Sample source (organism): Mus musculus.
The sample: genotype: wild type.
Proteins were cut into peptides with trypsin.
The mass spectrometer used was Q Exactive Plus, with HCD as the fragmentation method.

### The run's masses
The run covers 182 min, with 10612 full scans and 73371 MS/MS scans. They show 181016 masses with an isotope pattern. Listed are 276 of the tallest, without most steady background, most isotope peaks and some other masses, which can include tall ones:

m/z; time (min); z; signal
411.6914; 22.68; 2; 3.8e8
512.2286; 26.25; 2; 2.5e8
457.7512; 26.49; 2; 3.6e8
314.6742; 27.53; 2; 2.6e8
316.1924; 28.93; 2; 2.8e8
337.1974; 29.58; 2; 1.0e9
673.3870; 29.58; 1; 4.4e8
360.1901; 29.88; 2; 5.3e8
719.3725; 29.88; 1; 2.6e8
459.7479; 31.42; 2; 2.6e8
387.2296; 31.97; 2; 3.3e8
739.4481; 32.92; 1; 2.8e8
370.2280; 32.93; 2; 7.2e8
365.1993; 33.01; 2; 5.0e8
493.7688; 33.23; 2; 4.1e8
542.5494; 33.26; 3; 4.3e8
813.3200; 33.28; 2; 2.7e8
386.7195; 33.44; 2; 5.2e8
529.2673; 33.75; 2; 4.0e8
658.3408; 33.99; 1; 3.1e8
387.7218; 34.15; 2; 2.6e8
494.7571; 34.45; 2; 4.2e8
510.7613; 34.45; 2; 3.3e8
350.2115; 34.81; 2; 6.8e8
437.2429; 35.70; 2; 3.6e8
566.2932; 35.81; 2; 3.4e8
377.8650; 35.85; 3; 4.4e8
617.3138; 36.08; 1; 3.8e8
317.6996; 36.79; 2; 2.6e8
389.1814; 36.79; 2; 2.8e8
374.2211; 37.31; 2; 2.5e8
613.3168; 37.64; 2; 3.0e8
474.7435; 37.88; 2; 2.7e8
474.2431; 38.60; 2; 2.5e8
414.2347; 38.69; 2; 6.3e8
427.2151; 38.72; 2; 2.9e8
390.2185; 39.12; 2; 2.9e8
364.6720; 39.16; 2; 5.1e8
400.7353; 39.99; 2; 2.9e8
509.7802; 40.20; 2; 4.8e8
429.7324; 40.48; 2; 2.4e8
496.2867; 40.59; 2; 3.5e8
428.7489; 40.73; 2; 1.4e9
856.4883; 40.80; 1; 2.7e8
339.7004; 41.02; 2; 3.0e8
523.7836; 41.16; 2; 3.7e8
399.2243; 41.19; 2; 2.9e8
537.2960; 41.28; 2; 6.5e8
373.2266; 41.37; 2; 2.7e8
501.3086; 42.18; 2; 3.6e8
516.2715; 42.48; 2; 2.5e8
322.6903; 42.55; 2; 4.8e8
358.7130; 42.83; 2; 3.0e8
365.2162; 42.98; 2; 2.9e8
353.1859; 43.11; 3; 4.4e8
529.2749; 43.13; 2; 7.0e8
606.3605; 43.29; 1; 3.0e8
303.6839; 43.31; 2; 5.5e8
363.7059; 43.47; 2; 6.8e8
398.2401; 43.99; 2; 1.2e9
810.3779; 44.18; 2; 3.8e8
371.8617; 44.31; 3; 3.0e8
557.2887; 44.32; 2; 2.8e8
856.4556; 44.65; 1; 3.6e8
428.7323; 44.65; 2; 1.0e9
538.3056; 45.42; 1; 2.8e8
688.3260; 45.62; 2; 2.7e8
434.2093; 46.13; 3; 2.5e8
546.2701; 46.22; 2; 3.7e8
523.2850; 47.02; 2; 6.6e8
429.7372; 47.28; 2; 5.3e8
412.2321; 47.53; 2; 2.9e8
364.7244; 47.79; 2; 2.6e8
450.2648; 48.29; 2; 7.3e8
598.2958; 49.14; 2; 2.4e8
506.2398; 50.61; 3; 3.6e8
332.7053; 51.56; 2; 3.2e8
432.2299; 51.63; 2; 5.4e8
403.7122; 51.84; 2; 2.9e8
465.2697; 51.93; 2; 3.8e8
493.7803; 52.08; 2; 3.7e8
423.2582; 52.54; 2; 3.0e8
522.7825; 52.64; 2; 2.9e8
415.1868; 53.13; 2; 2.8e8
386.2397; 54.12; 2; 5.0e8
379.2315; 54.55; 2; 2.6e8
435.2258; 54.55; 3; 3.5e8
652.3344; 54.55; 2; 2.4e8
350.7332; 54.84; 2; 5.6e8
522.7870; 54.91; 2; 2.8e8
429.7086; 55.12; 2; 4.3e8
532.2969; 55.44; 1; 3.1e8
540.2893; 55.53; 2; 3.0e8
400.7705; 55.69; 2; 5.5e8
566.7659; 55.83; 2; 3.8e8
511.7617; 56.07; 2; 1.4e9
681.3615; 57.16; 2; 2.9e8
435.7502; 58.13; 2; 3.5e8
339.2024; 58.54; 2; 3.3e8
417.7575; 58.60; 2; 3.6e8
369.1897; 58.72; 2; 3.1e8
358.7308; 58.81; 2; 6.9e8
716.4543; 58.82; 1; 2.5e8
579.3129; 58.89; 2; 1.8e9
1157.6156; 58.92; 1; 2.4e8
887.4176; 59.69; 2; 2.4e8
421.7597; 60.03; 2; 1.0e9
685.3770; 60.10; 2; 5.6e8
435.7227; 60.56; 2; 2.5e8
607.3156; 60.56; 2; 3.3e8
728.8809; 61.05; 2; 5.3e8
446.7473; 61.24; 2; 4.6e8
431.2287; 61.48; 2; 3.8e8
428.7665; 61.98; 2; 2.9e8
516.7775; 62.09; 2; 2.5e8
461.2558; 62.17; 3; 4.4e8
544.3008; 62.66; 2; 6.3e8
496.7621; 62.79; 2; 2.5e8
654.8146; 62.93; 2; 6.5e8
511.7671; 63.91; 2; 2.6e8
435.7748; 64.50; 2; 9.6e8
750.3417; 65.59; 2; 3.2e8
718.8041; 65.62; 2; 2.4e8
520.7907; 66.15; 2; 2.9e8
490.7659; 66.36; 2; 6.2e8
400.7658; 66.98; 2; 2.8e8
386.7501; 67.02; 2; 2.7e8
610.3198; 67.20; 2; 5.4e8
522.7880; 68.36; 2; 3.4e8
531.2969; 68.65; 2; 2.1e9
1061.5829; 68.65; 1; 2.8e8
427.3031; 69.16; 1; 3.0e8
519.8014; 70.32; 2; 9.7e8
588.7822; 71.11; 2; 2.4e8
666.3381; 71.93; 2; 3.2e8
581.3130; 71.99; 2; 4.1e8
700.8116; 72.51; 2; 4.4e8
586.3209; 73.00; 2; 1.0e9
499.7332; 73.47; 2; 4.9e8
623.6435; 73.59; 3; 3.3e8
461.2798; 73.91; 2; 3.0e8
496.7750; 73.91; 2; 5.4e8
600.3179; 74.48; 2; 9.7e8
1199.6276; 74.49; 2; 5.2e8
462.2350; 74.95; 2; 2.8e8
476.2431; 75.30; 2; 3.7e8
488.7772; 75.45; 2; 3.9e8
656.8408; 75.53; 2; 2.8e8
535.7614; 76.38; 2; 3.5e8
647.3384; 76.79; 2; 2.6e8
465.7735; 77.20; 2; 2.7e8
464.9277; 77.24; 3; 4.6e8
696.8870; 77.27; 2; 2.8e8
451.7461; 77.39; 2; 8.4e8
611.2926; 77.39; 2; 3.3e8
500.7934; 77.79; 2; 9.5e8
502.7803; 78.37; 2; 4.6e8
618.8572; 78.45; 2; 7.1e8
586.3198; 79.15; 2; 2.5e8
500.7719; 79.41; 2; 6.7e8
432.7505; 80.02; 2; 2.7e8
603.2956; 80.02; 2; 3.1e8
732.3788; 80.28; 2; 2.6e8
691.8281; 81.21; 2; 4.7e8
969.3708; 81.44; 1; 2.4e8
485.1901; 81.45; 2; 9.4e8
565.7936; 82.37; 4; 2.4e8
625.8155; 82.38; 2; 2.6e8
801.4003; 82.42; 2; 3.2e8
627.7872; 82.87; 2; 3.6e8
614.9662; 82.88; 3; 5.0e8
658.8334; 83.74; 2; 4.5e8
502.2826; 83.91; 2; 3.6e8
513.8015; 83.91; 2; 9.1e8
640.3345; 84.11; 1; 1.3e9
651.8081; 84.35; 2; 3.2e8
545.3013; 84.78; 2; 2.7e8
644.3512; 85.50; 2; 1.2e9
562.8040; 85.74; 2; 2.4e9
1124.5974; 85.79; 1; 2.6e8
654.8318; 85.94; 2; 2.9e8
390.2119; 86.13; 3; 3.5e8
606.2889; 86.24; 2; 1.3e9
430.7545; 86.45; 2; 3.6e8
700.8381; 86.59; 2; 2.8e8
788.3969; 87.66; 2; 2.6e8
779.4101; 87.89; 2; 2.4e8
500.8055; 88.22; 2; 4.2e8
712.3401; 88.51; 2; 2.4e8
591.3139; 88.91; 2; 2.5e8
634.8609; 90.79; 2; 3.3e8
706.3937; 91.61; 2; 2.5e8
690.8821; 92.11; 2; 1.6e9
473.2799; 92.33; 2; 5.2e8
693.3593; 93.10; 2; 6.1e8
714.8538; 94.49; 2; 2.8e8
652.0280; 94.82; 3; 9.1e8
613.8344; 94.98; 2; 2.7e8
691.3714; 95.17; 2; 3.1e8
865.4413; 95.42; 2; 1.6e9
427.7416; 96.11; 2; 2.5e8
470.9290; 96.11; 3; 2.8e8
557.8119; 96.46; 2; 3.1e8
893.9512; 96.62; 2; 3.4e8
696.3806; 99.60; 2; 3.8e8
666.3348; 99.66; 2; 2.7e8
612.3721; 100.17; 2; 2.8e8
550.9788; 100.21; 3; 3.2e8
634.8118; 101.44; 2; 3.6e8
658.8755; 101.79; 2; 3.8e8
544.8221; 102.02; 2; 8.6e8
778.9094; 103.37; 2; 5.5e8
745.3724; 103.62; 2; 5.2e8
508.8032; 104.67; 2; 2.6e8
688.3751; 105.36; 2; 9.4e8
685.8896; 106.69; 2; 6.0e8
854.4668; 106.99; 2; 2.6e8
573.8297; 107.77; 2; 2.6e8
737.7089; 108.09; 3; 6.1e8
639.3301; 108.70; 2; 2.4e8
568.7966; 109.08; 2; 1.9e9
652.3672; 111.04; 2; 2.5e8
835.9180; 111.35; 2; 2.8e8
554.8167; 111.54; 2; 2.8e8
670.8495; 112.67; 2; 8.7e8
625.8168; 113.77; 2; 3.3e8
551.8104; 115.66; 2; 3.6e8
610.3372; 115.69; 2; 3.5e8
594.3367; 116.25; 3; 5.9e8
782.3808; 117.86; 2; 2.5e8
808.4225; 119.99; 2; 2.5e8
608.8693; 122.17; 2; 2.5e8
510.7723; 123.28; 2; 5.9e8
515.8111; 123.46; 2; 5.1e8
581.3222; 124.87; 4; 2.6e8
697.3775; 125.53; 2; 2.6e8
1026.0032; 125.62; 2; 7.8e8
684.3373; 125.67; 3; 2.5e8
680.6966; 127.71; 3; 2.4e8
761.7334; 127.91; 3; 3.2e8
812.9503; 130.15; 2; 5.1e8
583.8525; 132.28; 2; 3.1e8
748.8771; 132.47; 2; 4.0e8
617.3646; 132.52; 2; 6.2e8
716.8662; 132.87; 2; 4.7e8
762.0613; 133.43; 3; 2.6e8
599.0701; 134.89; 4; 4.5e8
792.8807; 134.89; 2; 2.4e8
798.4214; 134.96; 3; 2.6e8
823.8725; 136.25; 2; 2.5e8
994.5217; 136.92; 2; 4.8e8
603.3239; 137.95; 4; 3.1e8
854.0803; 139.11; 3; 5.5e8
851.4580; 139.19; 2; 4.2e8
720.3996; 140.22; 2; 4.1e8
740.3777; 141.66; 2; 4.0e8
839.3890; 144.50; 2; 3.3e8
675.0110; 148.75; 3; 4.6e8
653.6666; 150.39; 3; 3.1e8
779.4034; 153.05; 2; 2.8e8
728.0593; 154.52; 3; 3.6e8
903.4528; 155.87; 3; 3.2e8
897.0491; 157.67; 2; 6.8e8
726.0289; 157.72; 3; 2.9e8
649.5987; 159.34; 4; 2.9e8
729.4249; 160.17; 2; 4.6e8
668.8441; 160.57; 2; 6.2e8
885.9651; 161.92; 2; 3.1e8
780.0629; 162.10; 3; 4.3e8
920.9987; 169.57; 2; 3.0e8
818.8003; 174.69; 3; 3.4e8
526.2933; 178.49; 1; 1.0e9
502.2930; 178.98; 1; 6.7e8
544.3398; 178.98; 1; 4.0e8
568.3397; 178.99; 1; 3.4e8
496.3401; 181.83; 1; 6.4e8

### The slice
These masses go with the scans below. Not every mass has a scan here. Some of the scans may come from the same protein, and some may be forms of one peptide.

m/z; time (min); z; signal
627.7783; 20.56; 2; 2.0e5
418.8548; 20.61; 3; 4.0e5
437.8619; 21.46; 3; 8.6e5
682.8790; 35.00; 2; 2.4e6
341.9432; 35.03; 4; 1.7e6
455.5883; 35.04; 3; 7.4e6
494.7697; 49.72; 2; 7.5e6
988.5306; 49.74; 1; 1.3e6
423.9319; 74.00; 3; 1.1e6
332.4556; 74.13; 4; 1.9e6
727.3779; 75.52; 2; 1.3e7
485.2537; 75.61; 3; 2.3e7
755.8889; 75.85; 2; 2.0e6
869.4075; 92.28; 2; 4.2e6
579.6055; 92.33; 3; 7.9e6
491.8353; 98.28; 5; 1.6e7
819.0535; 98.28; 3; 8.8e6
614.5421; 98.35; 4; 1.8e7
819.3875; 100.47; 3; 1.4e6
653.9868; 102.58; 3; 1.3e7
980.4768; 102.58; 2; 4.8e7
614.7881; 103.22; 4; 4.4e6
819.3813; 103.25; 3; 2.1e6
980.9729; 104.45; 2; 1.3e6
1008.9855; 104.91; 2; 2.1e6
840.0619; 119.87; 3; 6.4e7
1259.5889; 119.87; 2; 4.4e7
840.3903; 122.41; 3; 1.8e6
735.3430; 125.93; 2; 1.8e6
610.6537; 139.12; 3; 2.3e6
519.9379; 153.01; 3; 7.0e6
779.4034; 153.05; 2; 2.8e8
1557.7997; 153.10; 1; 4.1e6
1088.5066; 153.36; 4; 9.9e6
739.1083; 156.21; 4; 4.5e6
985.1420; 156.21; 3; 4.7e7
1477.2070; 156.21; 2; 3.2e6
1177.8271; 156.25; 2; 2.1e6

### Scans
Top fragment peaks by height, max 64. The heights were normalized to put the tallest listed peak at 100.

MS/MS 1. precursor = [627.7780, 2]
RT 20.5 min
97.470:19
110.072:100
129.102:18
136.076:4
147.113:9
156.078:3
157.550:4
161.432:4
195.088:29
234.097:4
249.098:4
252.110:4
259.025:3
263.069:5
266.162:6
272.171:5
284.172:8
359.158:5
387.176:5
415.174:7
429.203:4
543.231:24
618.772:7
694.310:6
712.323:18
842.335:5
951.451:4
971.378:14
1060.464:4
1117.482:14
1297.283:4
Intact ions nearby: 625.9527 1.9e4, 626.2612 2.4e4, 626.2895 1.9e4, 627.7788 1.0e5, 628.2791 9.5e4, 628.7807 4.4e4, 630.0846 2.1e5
Matched peaks:
- 147.11: y1
- 284.17: y2
- 712.32: y6
- 1060.46: y9
- 1117.48: y10
- 195.09: b2
- 252.11: b3
- 415.17: b4
- 543.23: b5
- 842.34: b8
- 971.38: b9
- 129.10: y1-H2O
- 266.16: y2-H2O
- 694.31: y6-H2O
- 234.10: b3-H2O
- 387.18: a4
- 618.77: parent-H2O++
- 110.07: H immonium
- 136.08: Y immonium
Proposed sequence: HGGYQPSDEHK (0.99)
From: Creatine kinase B-type (Ckb, Q04447)

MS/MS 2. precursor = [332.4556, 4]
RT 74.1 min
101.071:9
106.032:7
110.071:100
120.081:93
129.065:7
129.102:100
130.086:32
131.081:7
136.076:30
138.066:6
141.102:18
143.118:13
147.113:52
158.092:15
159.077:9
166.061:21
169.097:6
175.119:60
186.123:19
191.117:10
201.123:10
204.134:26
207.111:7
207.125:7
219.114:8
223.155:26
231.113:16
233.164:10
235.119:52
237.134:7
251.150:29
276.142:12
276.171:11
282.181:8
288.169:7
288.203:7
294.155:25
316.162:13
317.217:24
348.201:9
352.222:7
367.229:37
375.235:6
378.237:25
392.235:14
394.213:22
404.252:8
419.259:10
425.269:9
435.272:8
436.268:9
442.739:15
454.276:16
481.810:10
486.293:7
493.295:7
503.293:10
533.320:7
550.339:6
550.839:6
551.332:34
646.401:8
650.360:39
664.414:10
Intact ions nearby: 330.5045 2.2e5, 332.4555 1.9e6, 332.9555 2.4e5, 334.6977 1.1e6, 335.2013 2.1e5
Matched peaks:
- 147.11: y1
- 204.13: y2
- 317.22: y3
- 454.28: y4
- 551.33: y5
- 276.17: y5++
- 664.41: y6
- 425.27: y7++
- 481.81: y8++
- 550.34: y9++
- 367.23: y9+++
- 419.26: y11+++
- 129.07: b2
- 129.10: y1-H2O
- 130.09: y1-NH3
- 186.12: y2-H2O
- 436.27: y4-H2O
- 101.07: a2
- 294.16: int GVH
- 348.20: int LPH
- 533.32: int K[Carbamidomethyl]LPH
- 110.07: H immonium
- 550.84: y9++ 13C
Proposed sequence: AGVHIK[Carbamidomethyl]LPHLGK (0.85)
From: Creatine kinase B-type (Ckb, Q04447)

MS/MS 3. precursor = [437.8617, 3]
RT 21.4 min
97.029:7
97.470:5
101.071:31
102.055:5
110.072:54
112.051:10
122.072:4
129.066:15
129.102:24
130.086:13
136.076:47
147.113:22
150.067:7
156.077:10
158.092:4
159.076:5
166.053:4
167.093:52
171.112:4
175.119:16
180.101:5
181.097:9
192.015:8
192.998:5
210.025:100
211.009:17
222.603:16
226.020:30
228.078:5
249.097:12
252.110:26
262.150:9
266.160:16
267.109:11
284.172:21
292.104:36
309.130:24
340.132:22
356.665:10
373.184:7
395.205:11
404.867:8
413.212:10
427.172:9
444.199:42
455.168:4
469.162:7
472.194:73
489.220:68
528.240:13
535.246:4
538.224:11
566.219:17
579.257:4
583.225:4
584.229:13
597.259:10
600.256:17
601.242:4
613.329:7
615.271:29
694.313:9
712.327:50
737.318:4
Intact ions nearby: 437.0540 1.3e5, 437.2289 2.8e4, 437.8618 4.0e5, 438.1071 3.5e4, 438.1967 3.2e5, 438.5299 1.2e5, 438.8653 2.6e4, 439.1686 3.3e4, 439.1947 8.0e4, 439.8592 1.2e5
Relative to scan 1, this peptide measures about 57.02 Da heavier. Shared peaks include that scan's y1, y2 and y6. Moved by the same mass: scan 1's b2 to 252.11, b3 to 309.13, b4 to 472.19, b5 to 600.26.
Matched peaks:
- 147.11: y1
- 284.17: y2
- 413.21: y3
- 528.24: y4
- 615.27: y5
- 712.33: y6
- 356.67: y6++
- 252.11: b2
- 309.13: b3
- 472.19: b4
- 600.26: b5
- 129.10: y1-H2O
- 130.09: y1-NH3
- 266.16: y2-H2O
- 395.21: y3-H2O
- 597.26: y5-H2O
- 694.31: y6-H2O
- 167.09: a1
- 444.20: a4
- 249.10: int EH-H2O
- 267.11: int EH
- 566.22: int PSDEH
- 101.07: Q immonium
- 102.06: E immonium
- 110.07: H immonium
- 136.08: Y immonium
Proposed sequence: [Carbamidomethyl]-HGGYQPSDEHK (0.50); H[Carbamidomethyl]GGYQPSDEHK (0.20)
Positional isomers that this scan does not fully resolve.
From: Creatine kinase B-type (Ckb, Q04447), if the peptide is right

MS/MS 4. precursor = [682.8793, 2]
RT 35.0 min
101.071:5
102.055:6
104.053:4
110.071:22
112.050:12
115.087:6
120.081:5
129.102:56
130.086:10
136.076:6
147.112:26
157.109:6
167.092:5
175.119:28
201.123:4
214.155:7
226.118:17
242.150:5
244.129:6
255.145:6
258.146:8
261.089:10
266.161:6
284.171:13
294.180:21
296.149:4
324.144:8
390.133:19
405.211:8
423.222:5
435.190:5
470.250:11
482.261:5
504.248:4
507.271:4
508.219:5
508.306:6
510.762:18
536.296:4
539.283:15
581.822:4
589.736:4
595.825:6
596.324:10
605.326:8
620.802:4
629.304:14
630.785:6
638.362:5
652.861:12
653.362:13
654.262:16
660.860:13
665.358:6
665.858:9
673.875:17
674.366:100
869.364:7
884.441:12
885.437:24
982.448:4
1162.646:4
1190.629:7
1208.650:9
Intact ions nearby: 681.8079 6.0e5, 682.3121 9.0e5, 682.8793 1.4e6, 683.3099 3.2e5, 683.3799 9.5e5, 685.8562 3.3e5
Matched peaks:
- 175.12: y1
- 596.32: y6
- 1208.65: y12
- 482.26: b9++
- 510.76: b10++
- 539.28: b11++
- 1190.63: b12
- 595.83: b12++
- 157.11: y1-H2O
- 405.21: b8-NH3++
- 1162.65: a12
- 673.88: parent-H2O++
- 674.37: parent-NH3++
- 258.15: int VTG
- 101.07: Q immonium
- 110.07: H immonium
Proposed sequence: RGVQQVTGHGGLR (0.99)
From: NADH dehydrogenase [ubiquinone] 1 alpha subcomplex subunit 12 (Ndufa12, Q7TMF3)

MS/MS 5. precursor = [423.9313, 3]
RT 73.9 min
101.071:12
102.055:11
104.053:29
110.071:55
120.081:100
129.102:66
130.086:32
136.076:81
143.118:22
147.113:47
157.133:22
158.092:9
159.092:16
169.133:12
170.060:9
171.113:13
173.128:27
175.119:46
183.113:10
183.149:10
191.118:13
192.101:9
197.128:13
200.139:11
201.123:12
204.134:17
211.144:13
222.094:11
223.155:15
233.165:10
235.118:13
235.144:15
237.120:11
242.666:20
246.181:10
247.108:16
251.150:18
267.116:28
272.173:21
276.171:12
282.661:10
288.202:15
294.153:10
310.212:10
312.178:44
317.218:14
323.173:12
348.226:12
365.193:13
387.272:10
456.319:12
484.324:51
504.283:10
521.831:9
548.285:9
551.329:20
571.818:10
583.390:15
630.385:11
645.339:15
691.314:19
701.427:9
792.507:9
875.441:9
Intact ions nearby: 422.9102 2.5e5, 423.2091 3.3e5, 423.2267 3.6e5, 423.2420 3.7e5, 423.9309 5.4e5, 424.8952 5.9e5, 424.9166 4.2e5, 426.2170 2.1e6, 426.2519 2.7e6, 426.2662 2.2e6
Relative to scan 2, this peptide measures about 57.02 Da lighter. Shared peaks include that scan's y1, y2, y3, y5 and y5++. Shifted by that mass, divided by the ion's charge: that scan's y9++ to 521.83.
Matched peaks:
- 147.11: y1
- 204.13: y2
- 317.22: y3
- 551.33: y5
- 276.17: y5++
- 792.51: y7
- 521.83: y9++
- 365.19: b4
- 129.10: y1-H2O
- 130.09: y1-NH3
- 101.07: a2
- 200.14: a3
- 110.07: H immonium
Proposed sequence: AGVHIKLPHLGK (0.99)
From: Creatine kinase B-type (Ckb, Q04447)

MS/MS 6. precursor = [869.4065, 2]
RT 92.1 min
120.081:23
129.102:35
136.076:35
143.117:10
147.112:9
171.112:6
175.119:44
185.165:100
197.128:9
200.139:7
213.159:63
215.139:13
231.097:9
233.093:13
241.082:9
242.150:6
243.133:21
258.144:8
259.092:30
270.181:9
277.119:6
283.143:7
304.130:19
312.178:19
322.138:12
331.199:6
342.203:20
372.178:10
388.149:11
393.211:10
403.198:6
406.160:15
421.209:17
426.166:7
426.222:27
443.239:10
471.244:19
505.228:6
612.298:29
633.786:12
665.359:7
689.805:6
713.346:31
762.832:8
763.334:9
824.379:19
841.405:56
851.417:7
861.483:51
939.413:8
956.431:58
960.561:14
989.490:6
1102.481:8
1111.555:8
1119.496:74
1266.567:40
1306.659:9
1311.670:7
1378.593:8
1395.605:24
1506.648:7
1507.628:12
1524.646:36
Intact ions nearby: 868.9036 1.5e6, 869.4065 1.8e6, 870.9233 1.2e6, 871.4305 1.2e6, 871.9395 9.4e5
Matched peaks:
- 175.12: y1
- 312.18: y2
- 426.22: y3
- 612.30: y4
- 713.35: y5
- 841.41: y6
- 421.21: y6++
- 956.43: y7
- 1119.50: y8
- 1266.57: y9
- 633.79: y9++
- 1395.61: y10
- 1524.65: y11
- 762.83: y11++
- 213.16: b2
- 342.20: b3
- 471.24: b4
- 824.38: y6-NH3
- 939.41: y7-NH3
- 1378.59: y10-NH3
- 1506.65: y11-H2O
- 1507.63: y11-NH3
- 185.17: a2
- 215.14: int IE-CO
- 231.10: int EE-CO
- 241.08: int EE-H2O
- 243.13: int IE
- 259.09: int EE
- 277.12: int EF
- 372.18: int IEE
- 388.15: int EEF-H2O
- 406.16: int EEF
- 426.17: int FYN[Deamidated]
- 120.08: F immonium
- 136.08: Y immonium
- 763.33: y11++ 13C
Proposed sequence: VIEEFYN[Deamidated]QTWNHR with an M+1 precursor (0.90)
From: Solute carrier family 2, facilitated glucose transporter member 1 (Slc2a1, P17809)

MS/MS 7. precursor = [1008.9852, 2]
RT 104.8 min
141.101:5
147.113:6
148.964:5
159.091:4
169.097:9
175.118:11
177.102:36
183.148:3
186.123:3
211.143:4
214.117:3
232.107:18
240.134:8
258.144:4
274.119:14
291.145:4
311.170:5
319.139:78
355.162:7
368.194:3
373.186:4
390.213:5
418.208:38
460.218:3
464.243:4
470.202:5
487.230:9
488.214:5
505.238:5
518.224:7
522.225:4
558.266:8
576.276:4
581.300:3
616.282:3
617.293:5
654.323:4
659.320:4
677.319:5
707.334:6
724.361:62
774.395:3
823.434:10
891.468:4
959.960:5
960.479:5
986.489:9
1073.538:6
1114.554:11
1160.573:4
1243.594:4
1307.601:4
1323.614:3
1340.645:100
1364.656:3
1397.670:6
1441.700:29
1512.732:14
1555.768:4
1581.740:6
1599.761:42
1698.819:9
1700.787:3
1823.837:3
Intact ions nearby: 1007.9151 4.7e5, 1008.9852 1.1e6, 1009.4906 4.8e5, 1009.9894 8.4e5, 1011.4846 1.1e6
Matched peaks:
- 175.12: y1
- 464.24: y4
- 724.36: y6
- 823.43: y7
- 986.49: y8
- 1114.55: y9
- 1243.59: y10
- 1340.65: y11
- 1441.70: y12
- 1512.73: y13
- 1599.76: y14
- 1698.82: y15
- 319.14: b2
- 418.21: b3
- 505.24: b4
- 576.28: b5
- 677.32: b6
- 707.33: y6-NH3
- 1323.61: y11-NH3
- 1581.74: y14-H2O
- 487.23: b4-H2O
- 488.21: b4-NH3
- 558.27: b5-H2O
- 659.32: b6-H2O
- 177.10: a1
- 291.15: a2
- 390.21: a3
- 186.12: int NV-CO
- 214.12: int NV
- 240.13: int VSA-H2O
- 258.14: int VSA
- 355.16: int PEQ
- 518.22: int PEQY
- 617.29: int PEQYV
Proposed sequence: [Carbamidomethyl]-FNVSATPEQYVPYSTTR (0.75)
From: NADH dehydrogenase [ubiquinone] 1 alpha subcomplex subunit 12 (Ndufa12, Q7TMF3), if the peptide is right

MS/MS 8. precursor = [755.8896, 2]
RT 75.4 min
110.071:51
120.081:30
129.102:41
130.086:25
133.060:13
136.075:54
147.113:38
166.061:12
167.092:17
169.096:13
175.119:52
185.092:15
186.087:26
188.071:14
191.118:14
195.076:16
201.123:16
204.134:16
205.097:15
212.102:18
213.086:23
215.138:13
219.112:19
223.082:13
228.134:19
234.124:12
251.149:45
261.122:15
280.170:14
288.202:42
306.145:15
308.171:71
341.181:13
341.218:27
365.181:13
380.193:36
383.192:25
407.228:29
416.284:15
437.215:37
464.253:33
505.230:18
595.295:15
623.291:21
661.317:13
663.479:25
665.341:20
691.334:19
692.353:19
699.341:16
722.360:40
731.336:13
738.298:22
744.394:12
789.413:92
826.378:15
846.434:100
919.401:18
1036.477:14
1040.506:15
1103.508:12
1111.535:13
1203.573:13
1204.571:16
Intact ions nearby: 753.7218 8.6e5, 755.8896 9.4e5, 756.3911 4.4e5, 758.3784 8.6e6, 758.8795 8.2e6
Matched peaks:
- 147.11: y1
- 407.23: y3
- 692.35: y6
- 789.41: y7
- 699.34: y11++
- 251.15: b2
- 437.22: b3
- 623.29: b4
- 722.36: b5
- 129.10: y1-H2O
- 130.09: y1-NH3
- 595.30: a4
- 383.19: int PPST
- 110.07: H immonium
- 136.08: Y immonium
Proposed sequence: IHE[Carbamidomethyl]WVPPSTPYK (0.35); IH[Carbamidomethyl]EWVPPSTPYK (0.25)
Positional isomers that this scan does not fully resolve.
From: NADH dehydrogenase [ubiquinone] 1 alpha subcomplex subunit 12 (Ndufa12, Q7TMF3), if the peptide is right

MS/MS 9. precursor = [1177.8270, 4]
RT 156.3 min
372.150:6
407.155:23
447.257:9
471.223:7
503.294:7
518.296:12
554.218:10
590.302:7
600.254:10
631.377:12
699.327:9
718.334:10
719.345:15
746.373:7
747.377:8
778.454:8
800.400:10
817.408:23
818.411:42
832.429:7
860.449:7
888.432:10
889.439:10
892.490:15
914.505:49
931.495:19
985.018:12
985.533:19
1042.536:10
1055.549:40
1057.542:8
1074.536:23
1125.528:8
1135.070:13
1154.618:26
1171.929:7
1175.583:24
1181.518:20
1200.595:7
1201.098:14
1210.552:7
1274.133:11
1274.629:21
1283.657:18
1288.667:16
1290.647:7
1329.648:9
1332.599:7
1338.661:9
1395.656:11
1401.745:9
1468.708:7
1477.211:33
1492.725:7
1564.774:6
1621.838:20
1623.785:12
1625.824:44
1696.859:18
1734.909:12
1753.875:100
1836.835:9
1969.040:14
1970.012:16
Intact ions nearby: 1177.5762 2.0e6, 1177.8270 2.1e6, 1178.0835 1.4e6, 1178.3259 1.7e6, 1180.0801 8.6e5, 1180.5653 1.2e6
Matched peaks:
- 503.29: y5
- 914.51: y9
- 1074.54: y10
- 1175.58: y11
- 1288.67: y12
- 1401.75: y13
- 1621.84: y15
- 1734.91: y16
- 1969.04: y18
- 985.02: y18++
- 1135.07: y20++
- 1200.60: y21++
- 1274.13: y22++
- 1338.66: y23++
- 1477.21: y25++
- 1329.65: y23-H2O++
- 1468.71: y25-NH3++
- 1395.66: b12-NH3
- 407.16: int NYE
- 447.26: int LGYI
- 1201.10: y21++ 13C
- 1274.63: y22++ 13C
Proposed sequence: FC[Carbamidomethyl]TGLTQ[Deamidated]IETLFKSKNYEFMWNPHLGYILTC[Carbamidomethyl]PSNLGTGLR (0.35); FC[Carbamidomethyl]TGLTQIETLFKSKNYEFMWNPHLGYILTC[Carbamidomethyl]PSNLGTGLR with an M+1 precursor (0.30); FC[Carbamidomethyl]TGLTQIETLFKSKN[Deamidated]YEFMWNPHLGYILTC[Carbamidomethyl]PSNLGTGLR (0.15); FC[Carbamidomethyl]TGLTQIETLFKSKNYEFMWN[Deamidated]PHLGYILTC[Carbamidomethyl]PSNLGTGLR (0.10)
A deamidated peptide is hard to tell from a heavier isotope of the unmodified one.
From: Creatine kinase B-type (Ckb, Q04447)

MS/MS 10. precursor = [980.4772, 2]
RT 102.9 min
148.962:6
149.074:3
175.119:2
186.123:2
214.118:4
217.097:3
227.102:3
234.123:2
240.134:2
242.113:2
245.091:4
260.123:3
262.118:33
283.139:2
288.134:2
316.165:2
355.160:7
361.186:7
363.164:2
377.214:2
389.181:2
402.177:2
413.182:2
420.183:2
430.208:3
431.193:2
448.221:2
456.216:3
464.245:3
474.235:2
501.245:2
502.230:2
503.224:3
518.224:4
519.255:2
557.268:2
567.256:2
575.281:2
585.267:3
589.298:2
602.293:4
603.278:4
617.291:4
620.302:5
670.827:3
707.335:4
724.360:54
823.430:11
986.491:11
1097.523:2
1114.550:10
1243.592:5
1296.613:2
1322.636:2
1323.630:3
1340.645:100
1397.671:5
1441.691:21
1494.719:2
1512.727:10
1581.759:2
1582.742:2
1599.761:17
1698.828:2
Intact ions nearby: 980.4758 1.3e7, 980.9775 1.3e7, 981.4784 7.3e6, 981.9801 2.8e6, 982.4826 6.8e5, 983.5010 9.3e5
Matched peaks:
- 175.12: y1
- 377.21: y3
- 464.25: y4
- 724.36: y6
- 823.43: y7
- 986.49: y8
- 1114.55: y9
- 1243.59: y10
- 1340.65: y11
- 670.83: y11++
- 1441.69: y12
- 1512.73: y13
- 1599.76: y14
- 1698.83: y15
- 262.12: b2
- 361.19: b3
- 448.22: b4
- 519.26: b5
- 620.30: b6
- 707.34: y6-NH3
- 1097.52: y9-NH3
- 1322.64: y11-H2O
- 1494.72: y13-H2O
- 1581.76: y14-H2O
- 1582.74: y14-NH3
- 245.09: b2-NH3
- 430.21: b4-H2O
- 431.19: b4-NH3
- 501.25: b5-H2O
- 502.23: b5-NH3
- 602.29: b6-H2O
- 603.28: b6-NH3
- 234.12: a2
- 186.12: int NV-CO
- 214.12: int NV
- 227.10: int PE
- 242.11: int SAT-H2O
- 260.12: int SAT
- 355.16: int PEQ
- 518.22: int PEQY
- 617.29: int PEQYV
- 1323.63: y11-H2O 13C
Proposed sequence: FNVSATPEQYVPYSTTR (0.99)
From: NADH dehydrogenase [ubiquinone] 1 alpha subcomplex subunit 12 (Ndufa12, Q7TMF3)

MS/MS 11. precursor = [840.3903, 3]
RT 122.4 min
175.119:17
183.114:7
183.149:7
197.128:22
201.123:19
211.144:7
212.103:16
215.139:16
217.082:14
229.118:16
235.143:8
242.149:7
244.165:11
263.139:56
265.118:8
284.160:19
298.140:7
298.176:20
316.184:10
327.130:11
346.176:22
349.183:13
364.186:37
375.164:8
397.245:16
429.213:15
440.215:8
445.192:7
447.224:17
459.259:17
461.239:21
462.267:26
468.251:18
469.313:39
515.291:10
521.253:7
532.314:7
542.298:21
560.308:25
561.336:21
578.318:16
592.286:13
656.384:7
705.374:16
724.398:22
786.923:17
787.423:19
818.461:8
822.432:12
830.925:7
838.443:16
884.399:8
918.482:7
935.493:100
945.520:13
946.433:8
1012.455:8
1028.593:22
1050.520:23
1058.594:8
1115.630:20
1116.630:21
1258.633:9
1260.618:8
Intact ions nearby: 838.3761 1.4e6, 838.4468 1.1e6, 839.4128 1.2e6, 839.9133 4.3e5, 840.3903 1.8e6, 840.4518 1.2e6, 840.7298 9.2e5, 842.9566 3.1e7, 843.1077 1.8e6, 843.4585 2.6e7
Matched peaks:
- 175.12: y1
- 349.18: y3
- 462.27: y4
- 561.34: y5
- 724.40: y6
- 838.44: y7
- 935.49: y8
- 468.25: y8++
- 1050.52: y9
- 217.08: b2
- 445.19: b4
- 884.40: b8
- 1012.46: b9
- 1260.62: y11-H2O
- 327.13: int PDN
- 375.16: int PNY
- 440.22: int PDNL
Proposed sequence: TDLN[Deamidated]PDNLQGGDDLDPNYVLSSR (0.95)
From: Creatine kinase B-type (Ckb, Q04447)

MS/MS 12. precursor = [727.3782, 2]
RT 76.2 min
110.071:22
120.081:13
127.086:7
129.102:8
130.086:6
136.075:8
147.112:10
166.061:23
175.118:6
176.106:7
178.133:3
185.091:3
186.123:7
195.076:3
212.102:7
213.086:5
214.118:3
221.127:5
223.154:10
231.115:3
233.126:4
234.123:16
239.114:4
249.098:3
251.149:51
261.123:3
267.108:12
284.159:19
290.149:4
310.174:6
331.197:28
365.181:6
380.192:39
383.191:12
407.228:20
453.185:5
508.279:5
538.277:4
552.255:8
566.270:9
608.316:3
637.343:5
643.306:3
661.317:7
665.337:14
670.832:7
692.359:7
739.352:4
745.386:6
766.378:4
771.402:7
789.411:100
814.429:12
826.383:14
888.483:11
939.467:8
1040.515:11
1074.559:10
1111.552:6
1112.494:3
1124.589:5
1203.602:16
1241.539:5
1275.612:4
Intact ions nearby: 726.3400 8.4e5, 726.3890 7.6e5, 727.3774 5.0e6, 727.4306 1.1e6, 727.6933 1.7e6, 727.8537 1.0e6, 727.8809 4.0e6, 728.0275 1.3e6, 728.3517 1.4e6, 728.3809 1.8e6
Matched peaks:
- 147.11: y1
- 310.17: y2
- 407.23: y3
- 508.28: y4
- 692.36: y6
- 789.41: y7
- 888.48: y8
- 1074.56: y9
- 1203.60: y10
- 670.83: y11++
- 251.15: b2
- 380.19: b3
- 566.27: b4
- 665.34: b5
- 129.10: y1-H2O
- 130.09: y1-NH3
- 771.40: y7-H2O
- 223.15: a2
- 538.28: a4
- 637.34: a5
- 185.09: int PS
- 233.13: int PY-CO
- 239.11: int HE-CO
- 249.10: int HE-H2O
- 261.12: int PY
- 267.11: int HE
- 383.19: int PPST
- 453.19: int HEW
- 552.26: int HEWV
- 643.31: int PPSTPY
- 110.07: H immonium
- 136.08: Y immonium
Proposed sequence: IHEWVPPSTPYK (0.99)
From: NADH dehydrogenase [ubiquinone] 1 alpha subcomplex subunit 12 (Ndufa12, Q7TMF3)

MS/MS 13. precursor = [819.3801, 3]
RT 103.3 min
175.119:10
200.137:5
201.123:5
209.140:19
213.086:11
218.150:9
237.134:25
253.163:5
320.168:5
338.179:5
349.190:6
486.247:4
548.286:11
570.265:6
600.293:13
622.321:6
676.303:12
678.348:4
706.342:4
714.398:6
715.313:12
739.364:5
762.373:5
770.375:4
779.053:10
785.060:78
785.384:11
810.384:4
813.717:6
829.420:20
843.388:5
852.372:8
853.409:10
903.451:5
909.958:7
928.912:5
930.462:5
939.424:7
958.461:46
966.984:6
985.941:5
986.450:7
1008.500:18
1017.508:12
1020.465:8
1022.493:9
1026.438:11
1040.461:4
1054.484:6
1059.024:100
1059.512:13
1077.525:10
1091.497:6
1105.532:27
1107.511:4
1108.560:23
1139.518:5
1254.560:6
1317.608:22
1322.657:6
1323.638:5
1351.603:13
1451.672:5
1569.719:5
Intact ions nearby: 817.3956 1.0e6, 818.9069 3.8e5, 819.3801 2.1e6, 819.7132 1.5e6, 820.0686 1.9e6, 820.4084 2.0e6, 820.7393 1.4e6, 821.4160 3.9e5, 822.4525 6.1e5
Matched peaks:
- 218.15: y2
- 349.19: y3
- 486.25: y4
- 600.29: y5
- 715.31: y6
- 852.37: y7
- 939.42: y8
- 1026.44: y9
- 1139.52: y10
- 570.27: y10++
- 1254.56: y11
- 1351.60: y12
- 676.30: y12++
- 714.40: b6
- 829.42: b7
- 958.46: b8
- 1105.53: b9
- 1317.61: b11
- 928.91: b16++
- 985.94: b17++
- 1054.48: b18++
- 200.14: y2-H2O
- 201.12: y2-NH3
- 253.16: b2-NH3
- 930.46: a8
- 813.72: parent-NH3+++
- 986.45: b17++ 13C
Proposed sequence: LRFPAEDEFPDLSSHN[Deamidated]NHMAK (0.95); LRFPAEDEFPDLSSHNN[Deamidated]HMAK (0.05)
Positional isomers that this scan does not fully resolve.
From: Creatine kinase B-type (Ckb, Q04447)

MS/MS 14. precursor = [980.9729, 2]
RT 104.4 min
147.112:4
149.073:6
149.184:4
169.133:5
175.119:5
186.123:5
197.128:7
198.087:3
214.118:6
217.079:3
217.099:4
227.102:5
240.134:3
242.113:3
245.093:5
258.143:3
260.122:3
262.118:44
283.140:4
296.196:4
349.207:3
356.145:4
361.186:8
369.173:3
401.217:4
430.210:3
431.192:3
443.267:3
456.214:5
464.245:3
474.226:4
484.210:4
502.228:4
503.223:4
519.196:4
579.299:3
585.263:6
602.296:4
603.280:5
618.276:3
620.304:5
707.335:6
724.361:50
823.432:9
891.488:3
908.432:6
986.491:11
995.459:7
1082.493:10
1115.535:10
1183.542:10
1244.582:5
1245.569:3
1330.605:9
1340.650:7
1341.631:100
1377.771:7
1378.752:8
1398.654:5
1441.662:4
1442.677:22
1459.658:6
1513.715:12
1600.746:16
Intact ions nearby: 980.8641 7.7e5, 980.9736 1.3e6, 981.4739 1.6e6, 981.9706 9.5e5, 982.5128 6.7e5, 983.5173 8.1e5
Relative to scan 10, the neutral mass is about 0.99 Da heavier. Recurring here: scan 10's b2, b3, b6, y1, y4, y6, y7 and y8. Shifted by that mass: that scan's y9 to 1115.54, y10 to 1244.58, y11 to 1341.63, y12 to 1442.68, y13 to 1513.72.
Matched peaks:
- 175.12: y1
- 464.25: y4
- 724.36: y6
- 823.43: y7
- 986.49: y8
- 1115.54: y9
- 1244.58: y10
- 1341.63: y11
- 1442.68: y12
- 1513.72: y13
- 1600.75: y14
- 262.12: b2
- 361.19: b3
- 620.30: b6
- 707.34: y6-NH3
- 245.09: b2-NH3
- 430.21: b4-H2O
- 431.19: b4-NH3
- 502.23: b5-NH3
- 602.30: b6-H2O
- 603.28: b6-NH3
- 169.13: int VP-CO
- 186.12: int NV-CO
- 197.13: int VP
- 214.12: int NV
- 227.10: int PE
- 240.13: int VSA-H2O
- 242.11: int SAT-H2O
- 258.14: int VSA
- 260.12: int SAT
- 356.15: int PEQ[Deamidated]
- 618.28: int PEQ[Deamidated]YV
Proposed sequence: FNVSATPEQ[Deamidated]YVPYSTTR (0.99)
From: NADH dehydrogenase [ubiquinone] 1 alpha subcomplex subunit 12 (Ndufa12, Q7TMF3)

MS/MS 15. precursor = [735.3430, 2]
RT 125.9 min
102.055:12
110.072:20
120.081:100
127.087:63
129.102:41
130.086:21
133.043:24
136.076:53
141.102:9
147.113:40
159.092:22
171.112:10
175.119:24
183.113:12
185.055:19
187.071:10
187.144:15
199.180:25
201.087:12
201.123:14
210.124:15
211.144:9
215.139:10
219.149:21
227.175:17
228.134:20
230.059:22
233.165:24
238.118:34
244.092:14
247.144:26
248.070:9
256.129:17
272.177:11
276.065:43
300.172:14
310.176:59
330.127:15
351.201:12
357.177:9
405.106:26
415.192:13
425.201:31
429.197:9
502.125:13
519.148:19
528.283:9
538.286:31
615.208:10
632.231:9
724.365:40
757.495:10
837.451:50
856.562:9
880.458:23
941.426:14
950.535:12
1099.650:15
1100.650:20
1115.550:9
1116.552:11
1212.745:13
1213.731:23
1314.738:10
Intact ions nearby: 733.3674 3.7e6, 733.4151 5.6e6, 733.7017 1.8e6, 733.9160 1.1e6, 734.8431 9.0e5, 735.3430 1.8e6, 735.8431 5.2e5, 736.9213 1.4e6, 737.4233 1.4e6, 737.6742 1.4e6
Matched peaks: no assignments
Proposed sequence: no reliable match

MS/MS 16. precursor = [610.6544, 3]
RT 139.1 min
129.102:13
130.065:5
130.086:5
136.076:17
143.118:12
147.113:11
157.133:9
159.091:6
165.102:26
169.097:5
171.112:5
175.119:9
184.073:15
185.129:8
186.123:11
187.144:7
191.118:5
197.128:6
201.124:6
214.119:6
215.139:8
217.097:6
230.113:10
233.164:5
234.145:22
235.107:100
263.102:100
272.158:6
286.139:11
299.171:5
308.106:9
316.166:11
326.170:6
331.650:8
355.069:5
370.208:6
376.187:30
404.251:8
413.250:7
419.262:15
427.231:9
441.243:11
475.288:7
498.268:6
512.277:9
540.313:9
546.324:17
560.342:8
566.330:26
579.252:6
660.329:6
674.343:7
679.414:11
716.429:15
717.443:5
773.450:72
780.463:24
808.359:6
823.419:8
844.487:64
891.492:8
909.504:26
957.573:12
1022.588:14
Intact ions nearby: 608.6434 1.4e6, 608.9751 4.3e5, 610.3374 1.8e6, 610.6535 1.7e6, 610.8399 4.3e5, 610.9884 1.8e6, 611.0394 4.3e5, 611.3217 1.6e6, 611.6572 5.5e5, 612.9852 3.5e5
Matched peaks:
- 147.11: y1
- 234.15: y2
- 419.26: y3
- 566.33: y4
- 679.41: y5
- 780.46: y6
- 909.50: y7
- 1022.59: y8
- 308.11: b2
- 808.36: b7
- 129.10: y1-H2O
- 130.09: y1-NH3
- 891.49: y7-H2O
Proposed sequence: FC[Carbamidomethyl]TGLTQIETLFK[Carbamidomethyl]SK (0.90)
From: Creatine kinase B-type (Ckb, Q04447)

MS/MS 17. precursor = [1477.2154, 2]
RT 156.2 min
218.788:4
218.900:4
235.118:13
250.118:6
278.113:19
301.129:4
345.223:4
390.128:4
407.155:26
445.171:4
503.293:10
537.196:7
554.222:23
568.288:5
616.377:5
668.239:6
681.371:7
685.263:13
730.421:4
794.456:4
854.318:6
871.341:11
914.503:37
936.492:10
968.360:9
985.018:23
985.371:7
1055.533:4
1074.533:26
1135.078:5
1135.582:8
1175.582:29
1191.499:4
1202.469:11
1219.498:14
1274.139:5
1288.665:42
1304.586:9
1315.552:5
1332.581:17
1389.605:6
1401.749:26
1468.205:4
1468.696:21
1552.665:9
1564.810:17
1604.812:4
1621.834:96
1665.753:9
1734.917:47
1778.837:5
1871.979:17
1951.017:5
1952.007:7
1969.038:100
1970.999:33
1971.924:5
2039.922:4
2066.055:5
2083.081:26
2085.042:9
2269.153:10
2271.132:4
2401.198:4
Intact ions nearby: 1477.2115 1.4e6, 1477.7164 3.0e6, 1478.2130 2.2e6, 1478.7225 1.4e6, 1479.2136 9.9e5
Matched peaks:
- 345.22: y3
- 503.29: y5
- 616.38: y6
- 730.42: y7
- 914.50: y9
- 1074.53: y10
- 1175.58: y11
- 1288.67: y12
- 1401.75: y13
- 1564.81: y14
- 1621.83: y15
- 1734.92: y16
- 1871.98: y17
- 936.49: y17++
- 1969.04: y18
- 985.02: y18++
- 2083.08: y19
- 2269.15: y20
- 1135.08: y20++
- 1274.14: y22++
- 278.11: b2
- 407.16: b3
- 554.22: b4
- 685.26: b5
- 871.34: b6
- 1219.50: b9
- 1332.58: b10
- 1389.61: b11
- 1552.67: b12
- 1665.75: b13
- 1778.84: b14
- 2039.92: b16
- 1604.81: y15-NH3
- 1951.02: y18-H2O
- 1952.01: y18-NH3
- 2066.06: y19-NH3
- 390.13: b3-NH3
- 537.20: b4-NH3
- 668.24: b5-NH3
- 854.32: b6-NH3
- 968.36: b7-NH3
- 1202.47: b9-NH3
- 1315.55: b10-NH3
- 250.12: a2
- 1191.50: a9
- 1304.59: a10
- 1468.21: parent-H2O++
- 1468.70: parent-NH3++
- 235.12: int PH
- 301.13: int WN
- 568.29: int PHLGY
- 681.37: int PHLGYI
- 1135.58: y20++ 13C
Proposed sequence: NYEFMWNPHLGYILTC[Carbamidomethyl]PSNLGTGLR (0.99)
From: Creatine kinase B-type (Ckb, Q04447)

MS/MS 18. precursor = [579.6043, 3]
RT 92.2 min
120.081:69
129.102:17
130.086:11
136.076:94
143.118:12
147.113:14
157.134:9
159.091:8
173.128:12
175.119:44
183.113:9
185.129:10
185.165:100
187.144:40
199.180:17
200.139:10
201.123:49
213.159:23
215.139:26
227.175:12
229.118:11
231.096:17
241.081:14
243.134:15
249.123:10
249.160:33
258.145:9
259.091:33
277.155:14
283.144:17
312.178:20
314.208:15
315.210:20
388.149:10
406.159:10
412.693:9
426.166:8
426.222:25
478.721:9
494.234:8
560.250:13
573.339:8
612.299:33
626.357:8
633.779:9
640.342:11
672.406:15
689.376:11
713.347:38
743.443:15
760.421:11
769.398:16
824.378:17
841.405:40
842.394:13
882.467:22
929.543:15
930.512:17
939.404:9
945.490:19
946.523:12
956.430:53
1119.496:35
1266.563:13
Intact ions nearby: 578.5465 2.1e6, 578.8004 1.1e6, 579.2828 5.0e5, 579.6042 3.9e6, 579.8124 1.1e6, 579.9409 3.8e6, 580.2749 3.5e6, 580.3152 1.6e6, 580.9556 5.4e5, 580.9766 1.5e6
Matched peaks:
- 175.12: y1
- 312.18: y2
- 426.22: y3
- 612.30: y4
- 713.35: y5
- 841.41: y6
- 956.43: y7
- 478.72: y7++
- 1119.50: y8
- 560.25: y8++
- 1266.56: y9
- 213.16: b2
- 824.38: y6-NH3
- 412.69: y6-NH3++
- 939.40: y7-NH3
- 185.17: a2
- 314.21: a3
- 215.14: int IE-CO
- 231.10: int EE-CO
- 241.08: int EE-H2O
- 243.13: int IE
- 259.09: int EE
- 388.15: int EEF-H2O
- 406.16: int EEF
- 426.17: int FYN[Deamidated]
- 120.08: F immonium
- 136.08: Y immonium
- 159.09: W immonium
Proposed sequence: VIEEFYN[Deamidated]QTWNHR (0.80); VIEEFYNQ[Deamidated]TWNHR (0.20)
Positional isomers that this scan does not fully resolve.
From: Solute carrier family 2, facilitated glucose transporter member 1 (Slc2a1, P17809)

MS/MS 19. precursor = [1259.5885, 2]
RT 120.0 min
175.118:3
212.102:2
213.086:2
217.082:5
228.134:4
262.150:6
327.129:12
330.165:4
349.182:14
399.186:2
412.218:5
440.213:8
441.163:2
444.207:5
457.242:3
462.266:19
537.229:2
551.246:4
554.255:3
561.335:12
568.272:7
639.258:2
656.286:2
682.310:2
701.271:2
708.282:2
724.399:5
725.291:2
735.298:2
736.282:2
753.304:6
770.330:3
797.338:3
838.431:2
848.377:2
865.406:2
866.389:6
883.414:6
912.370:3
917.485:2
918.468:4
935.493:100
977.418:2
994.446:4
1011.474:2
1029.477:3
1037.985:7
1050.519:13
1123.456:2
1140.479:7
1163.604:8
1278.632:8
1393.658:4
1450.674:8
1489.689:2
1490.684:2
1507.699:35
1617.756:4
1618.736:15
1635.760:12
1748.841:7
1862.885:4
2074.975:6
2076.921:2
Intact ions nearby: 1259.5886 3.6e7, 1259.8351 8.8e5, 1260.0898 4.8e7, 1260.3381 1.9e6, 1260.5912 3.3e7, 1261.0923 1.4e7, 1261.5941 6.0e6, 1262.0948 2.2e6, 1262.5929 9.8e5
Compared with scan 11, the neutral mass is about 0.99 Da lighter. Shared peaks include that scan's b2, y1, y3, y4, y5, y6, y8 and y9. Moved by the same mass: that scan's b4 to 444.21, b8 to 883.41, b9 to 1011.47.
Matched peaks:
- 175.12: y1
- 262.15: y2
- 349.18: y3
- 462.27: y4
- 561.34: y5
- 724.40: y6
- 935.49: y8
- 1050.52: y9
- 1163.60: y10
- 1278.63: y11
- 1393.66: y12
- 1450.67: y13
- 1507.70: y14
- 1635.76: y15
- 1748.84: y16
- 1862.89: y17
- 2074.98: y19
- 1037.99: y19++
- 217.08: b2
- 330.17: b3
- 444.21: b4
- 656.29: b6
- 770.33: b7
- 883.41: b8
- 1011.47: b9
- 917.49: y8-H2O
- 918.47: y8-NH3
- 1489.69: y14-H2O
- 1490.68: y14-NH3
- 1617.76: y15-H2O
- 1618.74: y15-NH3
- 1029.48: y19-NH3++
- 639.26: b6-NH3
- 753.30: b7-NH3
- 865.41: b8-H2O
- 866.39: b8-NH3
- 994.45: b9-NH3
- 212.10: int NP
- 213.09: int PD
- 228.13: int LN
- 327.13: int NPD
- 440.21: int DLNP
- 568.27: int PDNLQ
Proposed sequence: TDLNPDNLQGGDDLDPNYVLSSR (0.99)
From: Creatine kinase B-type (Ckb, Q04447)

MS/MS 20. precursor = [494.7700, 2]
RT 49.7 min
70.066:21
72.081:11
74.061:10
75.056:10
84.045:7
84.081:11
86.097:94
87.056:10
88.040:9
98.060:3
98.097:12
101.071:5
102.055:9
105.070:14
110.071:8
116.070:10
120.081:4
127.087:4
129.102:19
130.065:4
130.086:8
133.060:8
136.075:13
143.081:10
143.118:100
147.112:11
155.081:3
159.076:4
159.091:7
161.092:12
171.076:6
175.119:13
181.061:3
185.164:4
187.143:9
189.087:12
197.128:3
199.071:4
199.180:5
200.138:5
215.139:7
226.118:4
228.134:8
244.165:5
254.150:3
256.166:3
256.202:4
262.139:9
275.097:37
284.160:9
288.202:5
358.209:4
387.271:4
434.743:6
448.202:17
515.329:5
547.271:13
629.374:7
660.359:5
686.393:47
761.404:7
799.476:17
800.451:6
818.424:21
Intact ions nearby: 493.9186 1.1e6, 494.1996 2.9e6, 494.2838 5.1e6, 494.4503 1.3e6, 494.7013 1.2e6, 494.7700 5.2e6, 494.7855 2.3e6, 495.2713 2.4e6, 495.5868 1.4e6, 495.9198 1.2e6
Matched peaks:
- 147.11: y1
- 262.14: y2
- 448.20: y4
- 547.27: y5
- 660.36: y6
- 761.40: y7
- 818.42: y8
- 228.13: b2
- 129.10: y1-H2O
- 130.09: y1-NH3
- 143.12: a1
- 200.14: a2
- 159.08: int GT
- 187.14: int TL-CO
- 197.13: int TL-H2O
- 215.14: int TL
- 72.08: V immonium
- 74.06: T immonium
- 84.05: E-H2O immonium
- 84.08: K-NH3 immonium
- 86.10: L/I immonium
- 88.04: D immonium
- 102.06: E immonium
Proposed sequence: [Carbamidomethyl]-IGTLVGEDK (0.90)
From: NADH dehydrogenase [ubiquinone] 1 alpha subcomplex subunit 12 (Ndufa12, Q7TMF3)

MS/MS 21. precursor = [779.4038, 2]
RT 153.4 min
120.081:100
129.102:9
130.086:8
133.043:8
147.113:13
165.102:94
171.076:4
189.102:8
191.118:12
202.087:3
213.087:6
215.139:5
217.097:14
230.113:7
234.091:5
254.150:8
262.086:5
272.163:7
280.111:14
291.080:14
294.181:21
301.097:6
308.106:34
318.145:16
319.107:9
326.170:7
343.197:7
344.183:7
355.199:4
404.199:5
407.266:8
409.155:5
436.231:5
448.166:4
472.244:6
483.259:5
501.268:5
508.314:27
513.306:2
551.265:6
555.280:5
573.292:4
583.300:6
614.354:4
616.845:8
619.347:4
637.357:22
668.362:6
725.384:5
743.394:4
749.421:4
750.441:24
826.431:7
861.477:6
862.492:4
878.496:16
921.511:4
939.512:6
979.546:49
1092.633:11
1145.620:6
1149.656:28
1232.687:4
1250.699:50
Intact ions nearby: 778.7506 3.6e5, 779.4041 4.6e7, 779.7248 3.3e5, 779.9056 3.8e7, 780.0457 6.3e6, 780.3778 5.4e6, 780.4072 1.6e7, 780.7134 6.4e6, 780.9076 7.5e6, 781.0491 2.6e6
Against scan 16, this peptide measures about 272.15 Da lighter. Recurring here: scan 16's b2 and y1. Moved by the same mass: that scan's y4 to 294.18 (y2 here), y5 to 407.27 (y3 here), y6 to 508.31 (y4 here), y7 to 637.36 (y5 here), y8 to 750.44 (y6 here).
Matched peaks:
- 147.11: y1
- 294.18: y2
- 407.27: y3
- 508.31: y4
- 637.36: y5
- 750.44: y6
- 878.50: y7
- 979.55: y8
- 1092.63: y9
- 1149.66: y10
- 1250.70: y11
- 308.11: b2
- 409.16: b3
- 129.10: y1-H2O
- 130.09: y1-NH3
- 619.35: y5-H2O
- 861.48: y7-NH3
- 1232.69: y11-H2O
- 616.85: y11-H2O++
- 448.17: b4-H2O
- 280.11: a2
- 215.14: int LT
- 230.11: int TQ
- 234.09: int C[Carbamidomethyl]T-CO
- 254.15: int TGL-H2O
- 262.09: int C[Carbamidomethyl]T
- 272.16: int TGL
- 301.10: int C[Carbamidomethyl]TG-H2O
- 319.11: int C[Carbamidomethyl]TG
- 326.17: int IET-H2O
- 343.20: int LTQ
- 344.18: int IET
- 472.24: int TQIE
- 120.08: F immonium
- 133.04: C(cam) immonium
Proposed sequence: FC[Carbamidomethyl]TGLTQIETLFK (0.99)
From: Creatine kinase B-type (Ckb, Q04447)

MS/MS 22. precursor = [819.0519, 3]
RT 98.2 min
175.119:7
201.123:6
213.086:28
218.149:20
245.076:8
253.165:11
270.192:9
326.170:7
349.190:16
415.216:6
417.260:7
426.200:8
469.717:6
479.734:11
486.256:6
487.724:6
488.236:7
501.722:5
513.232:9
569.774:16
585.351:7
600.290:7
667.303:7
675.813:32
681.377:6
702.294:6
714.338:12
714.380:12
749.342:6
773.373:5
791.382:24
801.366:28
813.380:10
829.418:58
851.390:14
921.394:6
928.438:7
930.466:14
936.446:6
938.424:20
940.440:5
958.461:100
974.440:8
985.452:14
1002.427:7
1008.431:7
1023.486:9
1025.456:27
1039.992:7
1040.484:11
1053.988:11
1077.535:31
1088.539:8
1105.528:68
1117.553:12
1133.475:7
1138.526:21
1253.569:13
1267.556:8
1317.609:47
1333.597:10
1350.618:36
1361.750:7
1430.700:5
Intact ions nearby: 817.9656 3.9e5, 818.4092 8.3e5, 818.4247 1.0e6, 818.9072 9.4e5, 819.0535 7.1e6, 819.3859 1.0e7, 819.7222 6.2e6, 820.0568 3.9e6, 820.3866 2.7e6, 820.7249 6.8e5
Compared with scan 13, the neutral mass is about 0.98 Da lighter. The peaks in common include scan 13's b7, b8, b9, b11, y2, y3 and y5. Shifted by that mass, divided by the ion's charge: that scan's b16++ to 928.44, b17++ to 985.45, b18++ to 1053.99, y6 to 714.34, y7 to 851.39.
Matched peaks:
- 218.15: y2
- 349.19: y3
- 600.29: y5
- 714.34: y6
- 851.39: y7
- 426.20: y7++
- 938.42: y8
- 469.72: y8++
- 1025.46: y9
- 513.23: y9++
- 569.77: y10++
- 1253.57: y11
- 1350.62: y12
- 675.81: y12++
- 749.34: y13++
- 270.19: b2
- 417.26: b3
- 585.35: b5
- 829.42: b7
- 415.22: b7++
- 958.46: b8
- 479.73: b8++
- 1105.53: b9
- 1317.61: b11
- 1430.70: b12
- 928.44: b16++
- 985.45: b17++
- 1053.99: b18++
- 201.12: y2-NH3
- 921.39: y8-NH3
- 1008.43: y9-NH3
- 1333.60: y12-NH3
- 667.30: y12-NH3++
- 253.17: b2-NH3
- 930.47: a8
- 1077.54: a9
- 813.38: parent-NH3+++
- 213.09: int PD
- 245.08: int ED
- 326.17: int PDL
Proposed sequence: LRFPAEDEFPDLSSHNNHMAK (0.99)
From: Creatine kinase B-type (Ckb, Q04447)

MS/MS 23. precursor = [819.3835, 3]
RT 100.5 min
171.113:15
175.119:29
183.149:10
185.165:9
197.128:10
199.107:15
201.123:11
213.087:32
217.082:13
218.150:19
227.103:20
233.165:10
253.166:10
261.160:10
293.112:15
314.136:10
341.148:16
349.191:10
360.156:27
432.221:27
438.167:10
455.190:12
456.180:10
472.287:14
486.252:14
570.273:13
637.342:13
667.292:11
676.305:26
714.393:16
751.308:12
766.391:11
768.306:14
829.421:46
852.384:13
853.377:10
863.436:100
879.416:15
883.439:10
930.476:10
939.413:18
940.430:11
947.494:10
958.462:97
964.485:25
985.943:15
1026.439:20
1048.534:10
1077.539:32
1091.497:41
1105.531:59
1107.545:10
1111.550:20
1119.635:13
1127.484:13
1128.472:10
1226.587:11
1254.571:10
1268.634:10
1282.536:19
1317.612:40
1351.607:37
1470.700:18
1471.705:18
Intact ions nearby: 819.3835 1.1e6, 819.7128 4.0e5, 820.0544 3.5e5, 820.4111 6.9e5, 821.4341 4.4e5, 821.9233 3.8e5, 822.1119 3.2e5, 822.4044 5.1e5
Same precursor as scan 13, but 3 min earlier. A modification may sit on another residue here, which would move the fragments between the two sites. The peaks in common include scan 13's y4, y7, y8, y9, y10++, y11, y12 and y12++.
Matched peaks:
- 218.15: y2
- 349.19: y3
- 486.25: y4
- 852.38: y7
- 939.41: y8
- 1026.44: y9
- 570.27: y10++
- 1254.57: y11
- 1351.61: y12
- 676.31: y12++
- 714.39: b6
- 829.42: b7
- 958.46: b8
- 1105.53: b9
- 1317.61: b11
- 985.94: b17++
- 201.12: y2-NH3
- 667.29: y12-H2O++
- 253.17: b2-NH3
- 1077.54: a9
- 360.16: int FPD
Proposed sequence: LRFPAEDEFPDLSSHNN[Deamidated]HMAK (0.70); LRFPAEDEFPDLSSHN[Deamidated]NHMAK (0.25)
Positional isomers that this scan does not fully resolve.
From: Creatine kinase B-type (Ckb, Q04447)

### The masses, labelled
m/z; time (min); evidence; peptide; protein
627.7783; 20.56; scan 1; HGGYQPSDEHK; Ckb
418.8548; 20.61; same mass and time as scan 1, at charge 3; HGGYQPSDEHK; Ckb
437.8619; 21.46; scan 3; [Carbamidomethyl]-HGGYQPSDEHK (uncertain); Ckb, if the peptide is right
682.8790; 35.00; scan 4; RGVQQVTGHGGLR; Ndufa12
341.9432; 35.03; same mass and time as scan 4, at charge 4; RGVQQVTGHGGLR; Ndufa12
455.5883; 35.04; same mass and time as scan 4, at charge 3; RGVQQVTGHGGLR; Ndufa12
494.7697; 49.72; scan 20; [Carbamidomethyl]-IGTLVGEDK; Ndufa12
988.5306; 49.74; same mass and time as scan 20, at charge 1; [Carbamidomethyl]-IGTLVGEDK; Ndufa12
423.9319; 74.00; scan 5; AGVHIKLPHLGK; Ckb
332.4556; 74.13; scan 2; AGVHIK[Carbamidomethyl]LPHLGK; Ckb
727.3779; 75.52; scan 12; IHEWVPPSTPYK; Ndufa12
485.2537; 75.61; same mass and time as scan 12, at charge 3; IHEWVPPSTPYK; Ndufa12
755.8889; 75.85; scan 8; IHE[Carbamidomethyl]WVPPSTPYK (only a guess); Ndufa12, if the peptide is right
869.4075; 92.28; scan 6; VIEEFYN[Deamidated]QTWNHR with an M+1 precursor; Slc2a1
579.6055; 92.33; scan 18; VIEEFYN[Deamidated]QTWNHR (site uncertain); Slc2a1
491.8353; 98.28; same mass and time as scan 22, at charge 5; LRFPAEDEFPDLSSHNNHMAK; Ckb
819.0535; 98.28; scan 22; LRFPAEDEFPDLSSHNNHMAK; Ckb
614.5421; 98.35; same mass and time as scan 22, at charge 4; LRFPAEDEFPDLSSHNNHMAK; Ckb
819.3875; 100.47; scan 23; LRFPAEDEFPDLSSHNN[Deamidated]HMAK (site uncertain); Ckb
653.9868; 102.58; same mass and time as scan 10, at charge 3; FNVSATPEQYVPYSTTR; Ndufa12
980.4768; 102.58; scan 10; FNVSATPEQYVPYSTTR; Ndufa12
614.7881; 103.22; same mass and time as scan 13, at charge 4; LRFPAEDEFPDLSSHN[Deamidated]NHMAK (site uncertain); Ckb
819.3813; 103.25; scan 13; LRFPAEDEFPDLSSHN[Deamidated]NHMAK (site uncertain); Ckb
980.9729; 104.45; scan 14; FNVSATPEQ[Deamidated]YVPYSTTR; Ndufa12
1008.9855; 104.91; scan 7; [Carbamidomethyl]-FNVSATPEQYVPYSTTR (uncertain); Ndufa12, if the peptide is right
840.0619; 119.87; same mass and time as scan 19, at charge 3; TDLNPDNLQGGDDLDPNYVLSSR; Ckb
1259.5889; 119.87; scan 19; TDLNPDNLQGGDDLDPNYVLSSR; Ckb
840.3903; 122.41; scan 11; TDLN[Deamidated]PDNLQGGDDLDPNYVLSSR; Ckb
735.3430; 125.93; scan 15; unknown; -
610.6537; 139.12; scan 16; FC[Carbamidomethyl]TGLTQIETLFK[Carbamidomethyl]SK; Ckb
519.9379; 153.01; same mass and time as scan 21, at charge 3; FC[Carbamidomethyl]TGLTQIETLFK; Ckb
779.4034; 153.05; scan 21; FC[Carbamidomethyl]TGLTQIETLFK; Ckb
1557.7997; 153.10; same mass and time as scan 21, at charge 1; FC[Carbamidomethyl]TGLTQIETLFK; Ckb
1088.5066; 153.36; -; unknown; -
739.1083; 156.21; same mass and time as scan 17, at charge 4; NYEFMWNPHLGYILTC[Carbamidomethyl]PSNLGTGLR; Ckb
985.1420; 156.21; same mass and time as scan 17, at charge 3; NYEFMWNPHLGYILTC[Carbamidomethyl]PSNLGTGLR; Ckb
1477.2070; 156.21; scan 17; NYEFMWNPHLGYILTC[Carbamidomethyl]PSNLGTGLR; Ckb
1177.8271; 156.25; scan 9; FC[Carbamidomethyl]TGLTQ[Deamidated]IETLFKSKNYEFMWNPHLGYILTC[Carbamidomethyl]PSNLGTGLR (uncertain); Ckb

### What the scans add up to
- Scans 1, 2, 5, 9, 11, 13, 16, 17, 19, 21, 22 and 23: 8 peptides of Creatine kinase B-type (Ckb, Q04447). These scans cover residues 12-32, 97-130 and 253-304 of its 381 residues. Scan 3 may belong here too.
- Scans 4, 10, 12, 14 and 20: 4 peptides of NADH dehydrogenase [ubiquinone] 1 alpha subcomplex subunit 12 (Ndufa12, Q7TMF3). These scans cover residues 9-21, 35-43, 115-131 and 134-145 of its 145 residues. Scans 7 and 8 may belong here too.